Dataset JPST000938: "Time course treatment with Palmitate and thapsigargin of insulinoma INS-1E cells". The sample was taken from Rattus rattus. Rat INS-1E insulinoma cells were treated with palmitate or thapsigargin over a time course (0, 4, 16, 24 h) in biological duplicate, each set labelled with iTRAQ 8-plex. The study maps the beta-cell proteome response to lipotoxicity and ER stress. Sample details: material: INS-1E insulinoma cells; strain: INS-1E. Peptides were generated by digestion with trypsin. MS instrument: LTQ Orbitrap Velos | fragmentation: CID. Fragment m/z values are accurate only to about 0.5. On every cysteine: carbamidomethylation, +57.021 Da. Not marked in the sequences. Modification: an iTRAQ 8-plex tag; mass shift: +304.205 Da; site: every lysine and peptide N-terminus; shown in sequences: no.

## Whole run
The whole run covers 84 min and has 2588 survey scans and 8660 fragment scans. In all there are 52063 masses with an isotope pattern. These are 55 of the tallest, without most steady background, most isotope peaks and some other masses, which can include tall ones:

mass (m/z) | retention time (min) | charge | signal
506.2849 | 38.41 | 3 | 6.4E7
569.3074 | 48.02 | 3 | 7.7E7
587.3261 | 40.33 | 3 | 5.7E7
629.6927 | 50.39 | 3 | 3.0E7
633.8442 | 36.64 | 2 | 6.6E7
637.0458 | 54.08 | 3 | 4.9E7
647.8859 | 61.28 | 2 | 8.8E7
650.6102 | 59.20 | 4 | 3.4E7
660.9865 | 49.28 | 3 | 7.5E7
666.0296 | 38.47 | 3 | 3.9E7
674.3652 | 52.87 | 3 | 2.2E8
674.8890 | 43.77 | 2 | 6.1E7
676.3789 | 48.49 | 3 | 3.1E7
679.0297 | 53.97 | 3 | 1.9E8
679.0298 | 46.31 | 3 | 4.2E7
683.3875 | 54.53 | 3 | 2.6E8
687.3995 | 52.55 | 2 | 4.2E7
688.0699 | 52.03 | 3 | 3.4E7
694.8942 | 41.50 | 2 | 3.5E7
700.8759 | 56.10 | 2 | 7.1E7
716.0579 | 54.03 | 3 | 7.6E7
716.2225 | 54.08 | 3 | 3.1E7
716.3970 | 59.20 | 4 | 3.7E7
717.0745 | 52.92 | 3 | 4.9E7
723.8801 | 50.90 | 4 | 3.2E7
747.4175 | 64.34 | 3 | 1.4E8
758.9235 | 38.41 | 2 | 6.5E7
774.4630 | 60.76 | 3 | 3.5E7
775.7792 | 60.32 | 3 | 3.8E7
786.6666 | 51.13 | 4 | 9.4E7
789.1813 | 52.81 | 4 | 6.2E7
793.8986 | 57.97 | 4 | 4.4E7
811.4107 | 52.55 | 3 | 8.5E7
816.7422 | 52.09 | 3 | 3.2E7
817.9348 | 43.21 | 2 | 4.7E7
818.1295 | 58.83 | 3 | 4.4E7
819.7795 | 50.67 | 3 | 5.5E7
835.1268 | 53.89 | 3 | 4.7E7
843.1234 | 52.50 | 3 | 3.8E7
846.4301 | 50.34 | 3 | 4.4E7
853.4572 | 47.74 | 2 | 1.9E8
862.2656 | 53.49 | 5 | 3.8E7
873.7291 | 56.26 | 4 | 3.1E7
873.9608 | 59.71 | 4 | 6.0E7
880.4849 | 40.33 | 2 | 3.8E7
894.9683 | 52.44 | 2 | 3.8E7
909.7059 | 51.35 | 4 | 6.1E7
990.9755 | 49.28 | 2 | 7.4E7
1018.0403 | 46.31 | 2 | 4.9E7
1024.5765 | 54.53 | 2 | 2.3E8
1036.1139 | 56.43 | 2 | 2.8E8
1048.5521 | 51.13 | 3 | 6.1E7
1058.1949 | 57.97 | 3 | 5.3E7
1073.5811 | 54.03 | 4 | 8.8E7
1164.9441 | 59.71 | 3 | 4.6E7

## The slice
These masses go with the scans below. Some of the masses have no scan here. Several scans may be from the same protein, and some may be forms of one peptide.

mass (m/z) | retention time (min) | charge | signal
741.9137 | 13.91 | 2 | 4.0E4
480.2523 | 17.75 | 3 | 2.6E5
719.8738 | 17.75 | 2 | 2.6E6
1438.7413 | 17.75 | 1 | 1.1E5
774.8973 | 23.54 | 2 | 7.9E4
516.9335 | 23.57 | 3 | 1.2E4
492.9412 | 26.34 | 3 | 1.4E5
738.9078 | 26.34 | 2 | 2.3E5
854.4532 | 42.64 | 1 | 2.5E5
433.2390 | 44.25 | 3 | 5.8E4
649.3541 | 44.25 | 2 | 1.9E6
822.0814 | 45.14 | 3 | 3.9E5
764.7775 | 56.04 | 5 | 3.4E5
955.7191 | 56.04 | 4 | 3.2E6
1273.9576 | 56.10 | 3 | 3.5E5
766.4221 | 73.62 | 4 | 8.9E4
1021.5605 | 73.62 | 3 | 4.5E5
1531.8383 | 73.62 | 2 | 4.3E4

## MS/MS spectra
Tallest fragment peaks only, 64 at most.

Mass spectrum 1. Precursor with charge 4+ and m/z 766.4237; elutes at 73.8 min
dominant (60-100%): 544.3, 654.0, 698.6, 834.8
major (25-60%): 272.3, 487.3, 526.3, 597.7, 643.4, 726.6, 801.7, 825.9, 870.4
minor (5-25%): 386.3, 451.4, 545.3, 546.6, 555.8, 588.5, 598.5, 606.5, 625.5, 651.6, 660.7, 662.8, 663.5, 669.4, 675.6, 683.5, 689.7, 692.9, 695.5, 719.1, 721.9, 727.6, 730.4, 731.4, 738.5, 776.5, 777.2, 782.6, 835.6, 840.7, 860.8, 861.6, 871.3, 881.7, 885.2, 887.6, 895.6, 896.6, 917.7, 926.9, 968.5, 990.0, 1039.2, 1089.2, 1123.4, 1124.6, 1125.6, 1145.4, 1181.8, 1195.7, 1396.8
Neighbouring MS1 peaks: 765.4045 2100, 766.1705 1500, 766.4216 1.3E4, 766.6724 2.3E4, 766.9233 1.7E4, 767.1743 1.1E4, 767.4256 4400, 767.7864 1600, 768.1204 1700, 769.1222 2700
Leading candidate: SNYLLNTTIAGVEEADVVLLVGTNPR
Certainty: 0.90
From: NADH-ubiquinone oxidoreductase 75 kDa subunit, mitochondrial (Ndufs1, Q66HF1, Rattus norvegicus)
Marked peaks: 544.3 = y5, 834.8 = y16^2, 698.6 = b10^2, 487.3 = y4, 526.3 = y5-H2O, 643.4 = y6, 272.3 = y2, 545.3 = y5+i, 738.5 = y7-H2O, 895.6 = b5, 926.9 = y18^2, 782.6 = b4, 386.3 = y3, 669.4 = b3, 917.7 = y18-H2O^2, 1039.2 = b17-H2O^2, 896.6 = b5+i, 1145.4 = b19-H2O^2

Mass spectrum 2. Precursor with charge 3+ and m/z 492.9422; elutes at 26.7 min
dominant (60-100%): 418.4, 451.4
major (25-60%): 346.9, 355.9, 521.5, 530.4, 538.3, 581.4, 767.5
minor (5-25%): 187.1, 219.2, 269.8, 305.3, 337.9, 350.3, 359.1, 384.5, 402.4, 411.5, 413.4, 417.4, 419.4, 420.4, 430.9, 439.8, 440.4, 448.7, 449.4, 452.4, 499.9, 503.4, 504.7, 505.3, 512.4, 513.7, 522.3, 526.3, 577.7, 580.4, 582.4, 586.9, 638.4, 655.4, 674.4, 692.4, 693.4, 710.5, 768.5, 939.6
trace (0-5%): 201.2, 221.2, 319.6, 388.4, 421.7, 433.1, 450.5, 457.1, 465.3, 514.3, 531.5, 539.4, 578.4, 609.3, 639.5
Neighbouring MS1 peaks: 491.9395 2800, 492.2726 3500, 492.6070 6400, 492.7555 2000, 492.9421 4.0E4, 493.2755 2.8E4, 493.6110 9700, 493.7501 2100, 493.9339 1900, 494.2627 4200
Leading candidate: IYGEN(+0.98)GSK
Certainty: 0.95
From: LIM domain 7 (Lmo7, A0ABK0LP56, Rattus norvegicus)
Marked peaks: 418.4 = b1, 451.4 = y1, 581.4 = b2, 767.5 = b4, 530.4 = y7^2, 346.9 = y4-H2O^2, 355.9 = y4^2, 521.5 = y7-H2O^2 or y2-NH3, 538.3 = y2, 692.4 = y4-H2O, 638.4 = b3, 448.7 = y6^2, 710.5 = y4, 439.8 = y6-H2O^2, 513.7 = b7^2, 419.4 = b1+i, 582.4 = b2+i, 768.5 = b4+i, 269.8 = y2^2, 384.5 = b4^2, 452.4 = y1+i, 939.6 = b6, 539.4 = y2+i, 578.4 = y3-NH3, 639.5 = b3+i

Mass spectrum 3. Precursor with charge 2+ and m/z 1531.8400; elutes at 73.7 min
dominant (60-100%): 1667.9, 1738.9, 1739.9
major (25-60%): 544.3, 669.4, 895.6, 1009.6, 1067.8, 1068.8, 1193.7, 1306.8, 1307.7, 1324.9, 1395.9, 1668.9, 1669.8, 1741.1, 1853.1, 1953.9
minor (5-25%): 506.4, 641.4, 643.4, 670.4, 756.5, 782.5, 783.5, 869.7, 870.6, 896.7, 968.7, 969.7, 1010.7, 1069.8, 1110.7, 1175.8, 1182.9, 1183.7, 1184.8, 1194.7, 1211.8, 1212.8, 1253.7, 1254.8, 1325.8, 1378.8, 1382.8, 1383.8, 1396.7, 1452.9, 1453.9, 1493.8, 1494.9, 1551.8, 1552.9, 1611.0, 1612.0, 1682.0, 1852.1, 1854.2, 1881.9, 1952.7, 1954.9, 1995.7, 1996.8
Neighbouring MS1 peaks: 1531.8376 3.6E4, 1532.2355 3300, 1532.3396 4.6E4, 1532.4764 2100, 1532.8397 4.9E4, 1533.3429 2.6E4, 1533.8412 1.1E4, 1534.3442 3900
Same neutral mass as scan 1, in a different charge state and at about the same time. Shared peaks include scan 1's b3, b4, b5, y5 and y6.
Leading candidate: SNYLLNTTIAGVEEADVVLLVGTNPR
Certainty: 0.99
From: NADH-ubiquinone oxidoreductase 75 kDa subunit, mitochondrial (Ndufs1, Q66HF1, Rattus norvegicus)
Marked peaks: 1667.9 = y16, 1738.9 = y17, 1668.9 = y16+i, 1067.8 = y10, 1307.7 = b9-NH3, 895.6 = b5, 669.4 = b3, 1306.8 = b9-H2O, 1193.7 = b8-H2O, 1009.6 = b6, 544.3 = y5, 1324.9 = b9, 1395.9 = b10, 782.5 = b4, 1253.7 = y12, 1382.8 = y13, 756.5 = y7, 1396.7 = b10+i, 1493.8 = y14-H2O, 1852.1 = y18, 641.4 = a3, 968.7 = y9, 783.5 = b4+i, 869.7 = y8, 1452.9 = b11, 1254.8 = y12+i, 1383.8 = y13+i, 1211.8 = b8, 1182.9 = y11, 506.4 = b2, 896.7 = b5+i, 1611.0 = y15, 969.7 = y9+i, 1325.8 = b9+i, 1010.7 = b6+i, 1453.9 = b11+i, 643.4 = y6, 670.4 = b3+i, 1378.8 = b10-NH3, 1110.7 = b7, 1212.8 = b8+i

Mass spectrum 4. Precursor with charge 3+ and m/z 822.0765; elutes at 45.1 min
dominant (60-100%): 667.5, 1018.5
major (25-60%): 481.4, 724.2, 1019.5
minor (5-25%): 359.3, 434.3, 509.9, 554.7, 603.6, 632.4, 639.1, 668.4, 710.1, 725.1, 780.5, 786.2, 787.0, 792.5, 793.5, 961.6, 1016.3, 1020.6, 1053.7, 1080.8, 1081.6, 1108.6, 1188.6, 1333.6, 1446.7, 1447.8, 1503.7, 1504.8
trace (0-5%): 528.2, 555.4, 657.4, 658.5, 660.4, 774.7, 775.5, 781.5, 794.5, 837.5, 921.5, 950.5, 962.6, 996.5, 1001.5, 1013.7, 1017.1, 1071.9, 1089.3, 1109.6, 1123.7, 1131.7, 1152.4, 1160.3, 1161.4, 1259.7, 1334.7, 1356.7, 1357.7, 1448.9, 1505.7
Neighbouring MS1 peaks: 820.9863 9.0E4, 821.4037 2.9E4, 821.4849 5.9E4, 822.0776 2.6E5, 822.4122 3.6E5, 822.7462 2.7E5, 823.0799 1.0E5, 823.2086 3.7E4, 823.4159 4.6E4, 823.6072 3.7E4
Leading candidate: EGQRADFPAGIPECGTDALR
Certainty: 0.99
From: Valine--tRNA ligase (Vars1, Q04462, Rattus norvegicus)
Marked peaks: 1018.5 = y9, 667.5 = b10^2, 724.2 = b11^2, 1019.5 = y9+i, 481.4 = b6^2, 792.5 = y7, 1446.7 = b11, 509.9 = y9^2, 1503.7 = y14, 639.1 = b9^2, 359.3 = y3, 961.6 = b6, 793.5 = y7+i, 1016.3 = y19^2, 1053.7 = b17^2, 1504.8 = y14+i, 554.7 = b7^2, 1108.6 = b7, 1447.8 = b11+i, 434.3 = b1, 1188.6 = y11, 1333.6 = b10, 632.4 = y6, 962.6 = b6+i, 921.5 = y8, 1356.7 = y13, 1334.7 = b10+i, 1109.6 = b7+i, 775.5 = b4, 1001.5 = y9-NH3, 1131.7 = y10, 1357.7 = y13+i, 1089.3 = b18^2

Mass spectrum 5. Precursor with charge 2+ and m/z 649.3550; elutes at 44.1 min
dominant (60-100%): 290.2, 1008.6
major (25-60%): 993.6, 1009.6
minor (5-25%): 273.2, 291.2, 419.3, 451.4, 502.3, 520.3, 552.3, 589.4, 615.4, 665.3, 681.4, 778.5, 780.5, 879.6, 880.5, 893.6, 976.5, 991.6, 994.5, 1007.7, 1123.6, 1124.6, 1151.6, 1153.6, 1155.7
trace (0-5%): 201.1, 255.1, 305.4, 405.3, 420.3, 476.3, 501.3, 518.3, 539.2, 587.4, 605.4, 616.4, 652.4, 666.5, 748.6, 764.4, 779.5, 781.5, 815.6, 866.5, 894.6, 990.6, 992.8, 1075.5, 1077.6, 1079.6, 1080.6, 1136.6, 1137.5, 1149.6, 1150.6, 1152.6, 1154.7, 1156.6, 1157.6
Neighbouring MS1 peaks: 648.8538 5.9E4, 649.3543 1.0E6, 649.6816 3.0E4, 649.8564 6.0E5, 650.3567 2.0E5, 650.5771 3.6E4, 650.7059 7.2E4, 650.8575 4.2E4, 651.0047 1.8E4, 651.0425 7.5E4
Leading candidate: NTLFLDDR
Certainty: 0.99
From: Acid ceramidase (Asah1, Q6P7S1, Rattus norvegicus)
Marked peaks: 1008.6 = b6, 290.2 = y2, 1009.6 = b6+i, 1123.6 = b7, 879.6 = y7, 419.3 = b1, 780.5 = b4, 1124.6 = b7+i, 778.5 = y6, 665.3 = y5, 520.3 = b2, 615.4 = b3-H2O, 893.6 = b5, 880.5 = y7+i, 991.6 = b6-NH3, 502.3 = b2-H2O, 273.2 = y2-NH3, 779.5 = y6+i, 605.4 = a3, 990.6 = b6-H2O, 894.6 = b5+i, 781.5 = b4+i, 518.3 = y4, 501.3 = y4-NH3, 992.8 = b6-NH3+i, 405.3 = y3, 420.3 = b1+i, 666.5 = y5+i

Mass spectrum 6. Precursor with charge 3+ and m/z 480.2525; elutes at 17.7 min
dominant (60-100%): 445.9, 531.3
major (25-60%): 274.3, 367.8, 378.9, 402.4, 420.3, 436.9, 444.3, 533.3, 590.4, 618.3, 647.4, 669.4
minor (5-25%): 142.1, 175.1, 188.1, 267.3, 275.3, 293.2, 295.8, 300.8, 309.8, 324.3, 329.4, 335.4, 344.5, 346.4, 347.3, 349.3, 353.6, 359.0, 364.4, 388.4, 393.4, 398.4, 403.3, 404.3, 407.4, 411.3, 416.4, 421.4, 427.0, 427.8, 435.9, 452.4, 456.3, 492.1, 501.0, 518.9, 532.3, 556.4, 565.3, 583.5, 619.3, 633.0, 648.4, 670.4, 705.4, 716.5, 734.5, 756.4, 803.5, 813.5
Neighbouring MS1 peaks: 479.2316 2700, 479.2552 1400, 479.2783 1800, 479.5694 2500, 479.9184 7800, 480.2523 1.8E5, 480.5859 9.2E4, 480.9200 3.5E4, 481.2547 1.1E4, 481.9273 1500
Leading candidate: DLGGSSSGAEVR
Certainty: 0.99
From: LIM domain 7 (Lmo7, A0ABK0LP56, Rattus norvegicus)
Marked peaks: 531.3 = y5, 445.9 = b7-H2O^2, 420.3 = b1, 402.4 = b6-H2O^2, 618.3 = y6, 647.4 = b4, 274.3 = y2, 533.3 = b2, 590.4 = b3, 403.3 = y3, 734.5 = b5, 532.3 = y5+i, 705.4 = y7, 583.5 = b10^2, 619.3 = y6+i, 518.9 = b9^2, 633.0 = b11^2, 411.3 = b6^2, 648.4 = b4+i, 716.5 = b5-H2O, 456.3 = y4-H2O, 309.8 = y6^2, 416.4 = y9-H2O^2, 421.4 = b1+i, 404.3 = y3+i, 175.1 = y1, 300.8 = y6-H2O^2, 803.5 = b6-H2O

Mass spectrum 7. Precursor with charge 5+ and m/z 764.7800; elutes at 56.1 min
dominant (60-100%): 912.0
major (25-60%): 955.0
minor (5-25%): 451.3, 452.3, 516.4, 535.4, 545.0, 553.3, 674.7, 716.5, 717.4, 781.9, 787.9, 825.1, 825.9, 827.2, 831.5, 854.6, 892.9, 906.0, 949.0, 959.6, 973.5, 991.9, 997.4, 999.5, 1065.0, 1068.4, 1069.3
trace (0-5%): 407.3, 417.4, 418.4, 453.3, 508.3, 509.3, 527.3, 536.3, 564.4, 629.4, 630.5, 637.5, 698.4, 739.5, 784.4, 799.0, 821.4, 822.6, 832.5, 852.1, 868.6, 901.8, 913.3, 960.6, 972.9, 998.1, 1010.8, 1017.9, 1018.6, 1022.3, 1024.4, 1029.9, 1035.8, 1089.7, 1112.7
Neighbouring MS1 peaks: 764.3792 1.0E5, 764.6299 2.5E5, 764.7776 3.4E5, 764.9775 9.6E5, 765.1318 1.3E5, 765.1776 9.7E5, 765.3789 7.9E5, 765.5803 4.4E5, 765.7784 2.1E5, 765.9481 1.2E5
Leading candidate: FTYDQEGDSLQM(+15.99)FHTLERPDQGFQIVELR
Certainty: 0.99
From: Sad1 and UNC84 domain containing 1 (Sun1, A0A8I6A5F2, Rattus norvegicus)
Marked peaks: 545.0 = b6^2, 716.5 = b3, 452.3 = b1, 831.5 = b4, 516.4 = y4, 553.3 = b2, 959.6 = b5, 717.4 = b3+i, 535.4 = b2-H2O, 629.4 = y5, 698.4 = b3-H2O, 832.5 = b4+i, 453.3 = b1+i, 417.4 = y3, 1089.7 = y9, 739.5 = y6-H2O, 536.3 = b2-H2O+i

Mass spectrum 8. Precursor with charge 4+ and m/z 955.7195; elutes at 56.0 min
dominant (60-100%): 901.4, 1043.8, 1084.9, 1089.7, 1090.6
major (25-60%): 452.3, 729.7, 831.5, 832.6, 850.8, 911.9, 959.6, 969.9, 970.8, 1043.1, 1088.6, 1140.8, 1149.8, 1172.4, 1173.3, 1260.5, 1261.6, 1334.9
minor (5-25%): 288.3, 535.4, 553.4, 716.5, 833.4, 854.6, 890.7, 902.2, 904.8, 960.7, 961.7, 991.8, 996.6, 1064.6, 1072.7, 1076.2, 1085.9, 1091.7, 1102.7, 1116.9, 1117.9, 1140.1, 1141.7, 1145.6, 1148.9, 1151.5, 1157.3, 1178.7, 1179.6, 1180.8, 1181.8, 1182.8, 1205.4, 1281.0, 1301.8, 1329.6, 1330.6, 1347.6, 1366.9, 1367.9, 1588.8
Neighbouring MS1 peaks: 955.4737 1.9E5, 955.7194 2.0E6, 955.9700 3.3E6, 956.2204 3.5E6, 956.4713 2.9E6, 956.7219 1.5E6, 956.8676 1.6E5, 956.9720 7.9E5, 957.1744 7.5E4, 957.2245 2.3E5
The same neutral mass as scan 7, in a different charge state and at about the same time. Recurring here: that scan's b1, b2, b3, b4, b5 and y9.
Leading candidate: FTYDQEGDSLQM(+15.99)FHTLERPDQGFQIVELR
Certainty: 0.99
From: Sad1 and UNC84 domain containing 1 (Sun1, A0A8I6A5F2, Rattus norvegicus)
Marked peaks: 1089.7 = y9, 1090.6 = y9+i, 901.4 = y15^2, 831.5 = b4, 969.9 = y16^2, 1260.5 = b8 or b18^2, 1173.3 = b17-H2O^2, 850.8 = y14^2, 452.3 = b1, 911.9 = y23^3, 729.7 = y12^2, 1043.1 = y17^2, 1088.6 = b6, 959.6 = b5, 832.6 = b4+i, 288.3 = y2, 1347.6 = b9, 1116.9 = y18^2, 1180.8 = y19^2, 1366.9 = y23^2, 1072.7 = y9-NH3, 1145.6 = b7, 1330.6 = b9-NH3, 1301.8 = y11, 716.5 = b3, 1329.6 = b9-H2O, 961.7 = y8, 960.7 = b5+i, 553.4 = b2, 535.4 = b2-H2O, 1064.6 = b24^3, 1281.0 = y21^2, 1588.8 = b11

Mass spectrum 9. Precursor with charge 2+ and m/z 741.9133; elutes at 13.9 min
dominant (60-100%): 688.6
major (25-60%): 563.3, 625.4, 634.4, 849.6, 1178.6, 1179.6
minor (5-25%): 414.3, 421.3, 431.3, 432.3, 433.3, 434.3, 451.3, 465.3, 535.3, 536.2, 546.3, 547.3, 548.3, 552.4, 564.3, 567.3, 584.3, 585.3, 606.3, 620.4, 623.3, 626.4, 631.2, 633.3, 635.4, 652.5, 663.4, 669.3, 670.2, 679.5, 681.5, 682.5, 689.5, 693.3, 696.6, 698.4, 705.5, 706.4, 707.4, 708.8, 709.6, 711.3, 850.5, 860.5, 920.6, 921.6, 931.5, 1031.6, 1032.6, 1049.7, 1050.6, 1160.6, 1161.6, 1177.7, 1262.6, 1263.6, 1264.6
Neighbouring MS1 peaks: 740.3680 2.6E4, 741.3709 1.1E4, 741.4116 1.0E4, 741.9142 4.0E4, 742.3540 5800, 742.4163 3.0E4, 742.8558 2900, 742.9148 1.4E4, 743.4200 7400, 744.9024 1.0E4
Leading candidate: EEAPEATK
Certainty: 0.99
From: Microtubule-associated protein 1B (Map1b, P15205, Rattus norvegicus)
Marked peaks: 634.4 = b3, 849.6 = y5, 563.3 = b2, 434.3 = b1, 920.6 = y6, 850.5 = y5+i, 451.3 = y1, 1049.7 = y7, 1032.6 = b7, 931.5 = b6, 623.3 = y3, 860.5 = b5, 1050.6 = y7+i, 552.4 = y2, 635.4 = b3+i, 1031.6 = y7-H2O, 564.3 = b2+i, 921.6 = y6+i, 546.3 = b2-NH3

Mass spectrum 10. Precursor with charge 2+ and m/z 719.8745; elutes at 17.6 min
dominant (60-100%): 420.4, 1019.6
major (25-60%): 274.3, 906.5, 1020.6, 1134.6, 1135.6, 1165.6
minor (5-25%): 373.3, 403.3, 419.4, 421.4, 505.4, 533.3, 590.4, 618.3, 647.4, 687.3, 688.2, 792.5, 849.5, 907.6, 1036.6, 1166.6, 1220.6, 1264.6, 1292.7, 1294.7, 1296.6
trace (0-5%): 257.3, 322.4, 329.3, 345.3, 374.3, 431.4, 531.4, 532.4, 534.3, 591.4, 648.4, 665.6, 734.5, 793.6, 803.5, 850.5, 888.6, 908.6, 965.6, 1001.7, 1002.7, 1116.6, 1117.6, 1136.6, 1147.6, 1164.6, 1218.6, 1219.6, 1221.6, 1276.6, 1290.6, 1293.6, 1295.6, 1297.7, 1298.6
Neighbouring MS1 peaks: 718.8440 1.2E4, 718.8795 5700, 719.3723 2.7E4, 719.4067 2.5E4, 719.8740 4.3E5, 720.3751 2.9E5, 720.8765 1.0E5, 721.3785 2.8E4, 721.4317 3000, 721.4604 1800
Same neutral mass as scan 6, at another charge and at about the same time. The peaks in common include that scan's b2, b3, b4, b5, y2, y3, y5 and y6.
Leading candidate: DLGGSSSGAEVR
Certainty: 0.99
From: LIM domain 7 (Lmo7, A0ABK0LP56, Rattus norvegicus)
Marked peaks: 420.4 = b1, 1019.6 = y11, 906.5 = y10, 1165.6 = b10, 1020.6 = y11+i, 274.3 = y2, 907.6 = y10+i, 533.3 = b2, 1166.6 = b10+i, 849.5 = y9, 590.4 = b3, 421.4 = b1+i, 403.3 = y3, 1036.6 = b9, 1264.6 = b11, 647.4 = b4, 618.3 = y6, 792.5 = y8, 505.4 = a2, 850.5 = y9+i, 965.6 = b8, 531.4 = y5, 1147.6 = b10-H2O, 534.3 = b2+i, 734.5 = b5, 803.5 = b6-H2O, 591.4 = b3+i, 257.3 = y2-NH3

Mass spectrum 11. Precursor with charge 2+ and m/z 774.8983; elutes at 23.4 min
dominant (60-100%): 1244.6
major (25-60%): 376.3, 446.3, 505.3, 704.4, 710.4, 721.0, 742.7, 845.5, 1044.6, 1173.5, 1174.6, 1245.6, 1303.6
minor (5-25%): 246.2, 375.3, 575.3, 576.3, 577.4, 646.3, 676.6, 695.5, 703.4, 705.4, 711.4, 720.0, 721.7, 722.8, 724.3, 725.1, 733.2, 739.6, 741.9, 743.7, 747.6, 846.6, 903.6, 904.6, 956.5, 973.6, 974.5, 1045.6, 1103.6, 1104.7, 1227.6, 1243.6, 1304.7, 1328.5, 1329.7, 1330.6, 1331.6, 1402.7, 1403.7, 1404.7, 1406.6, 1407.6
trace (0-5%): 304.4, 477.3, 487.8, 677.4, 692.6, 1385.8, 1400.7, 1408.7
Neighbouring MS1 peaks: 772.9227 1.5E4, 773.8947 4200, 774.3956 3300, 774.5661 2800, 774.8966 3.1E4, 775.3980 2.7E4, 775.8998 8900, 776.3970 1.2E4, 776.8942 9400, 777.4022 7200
Leading candidate: AEAQAQAEAEAR
Certainty: 0.99
From: LIM domain 7 (Lmo7, A0ABK0LP56, Rattus norvegicus)
Marked peaks: 1044.6 = y10, 1173.5 = y11, 505.3 = b2, 845.5 = y8, 376.3 = b1, 446.3 = y4, 704.4 = b4, 1303.6 = b10, 974.5 = b7, 903.6 = b6, 576.3 = b3, 1103.6 = b8, 1045.6 = y10+i, 973.6 = y9, 246.2 = y2, 646.3 = y6, 575.3 = y5, 956.5 = b7-H2O or y9-NH3, 846.6 = y8+i, 1304.7 = b10+i, 375.3 = y3, 705.4 = b4+i, 676.6 = a4, 1104.7 = b8+i, 904.6 = b6+i, 577.4 = b3+i, 477.3 = a2

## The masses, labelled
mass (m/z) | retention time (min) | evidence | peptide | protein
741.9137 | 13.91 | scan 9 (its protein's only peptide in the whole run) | EEAPEATK | Map1b (rests on one peptide)
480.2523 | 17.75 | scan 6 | DLGGSSSGAEVR | Lmo7
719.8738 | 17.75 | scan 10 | DLGGSSSGAEVR | Lmo7
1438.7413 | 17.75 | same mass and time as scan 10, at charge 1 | DLGGSSSGAEVR | Lmo7
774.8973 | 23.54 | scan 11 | AEAQAQAEAEAR | Lmo7
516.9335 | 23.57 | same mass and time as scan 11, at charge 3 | AEAQAQAEAEAR | Lmo7
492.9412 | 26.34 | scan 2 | IYGEN(+0.98)GSK | Lmo7
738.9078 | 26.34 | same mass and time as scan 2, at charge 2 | IYGEN(+0.98)GSK | Lmo7
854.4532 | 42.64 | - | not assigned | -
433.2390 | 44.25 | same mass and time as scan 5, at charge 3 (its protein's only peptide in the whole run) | NTLFLDDR | Asah1 (rests on one peptide)
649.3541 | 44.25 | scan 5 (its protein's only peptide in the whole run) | NTLFLDDR | Asah1 (rests on one peptide)
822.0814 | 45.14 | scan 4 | EGQRADFPAGIPECGTDALR | Vars1
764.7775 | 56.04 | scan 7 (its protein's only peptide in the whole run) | FTYDQEGDSLQM(+15.99)FHTLERPDQGFQIVELR | Sun1 (rests on one peptide)
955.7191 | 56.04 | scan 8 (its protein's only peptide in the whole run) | FTYDQEGDSLQM(+15.99)FHTLERPDQGFQIVELR | Sun1 (rests on one peptide)
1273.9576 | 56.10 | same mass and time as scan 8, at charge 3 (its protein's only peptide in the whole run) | FTYDQEGDSLQM(+15.99)FHTLERPDQGFQIVELR | Sun1 (rests on one peptide)
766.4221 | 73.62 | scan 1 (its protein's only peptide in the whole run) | SNYLLNTTIAGVEEADVVLLVGTNPR | Ndufs1 (rests on one peptide)
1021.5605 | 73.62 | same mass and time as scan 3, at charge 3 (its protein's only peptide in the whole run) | SNYLLNTTIAGVEEADVVLLVGTNPR | Ndufs1 (rests on one peptide)
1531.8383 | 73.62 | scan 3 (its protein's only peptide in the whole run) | SNYLLNTTIAGVEEADVVLLVGTNPR | Ndufs1 (rests on one peptide)

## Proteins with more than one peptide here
- Scans 2, 6, 10 and 11: 3 peptides of LIM domain 7 (Lmo7, A0ABK0LP56, Rattus norvegicus). These scans cover residues 644-651, 1413-1424 and 1695-1706 of its 1729 residues.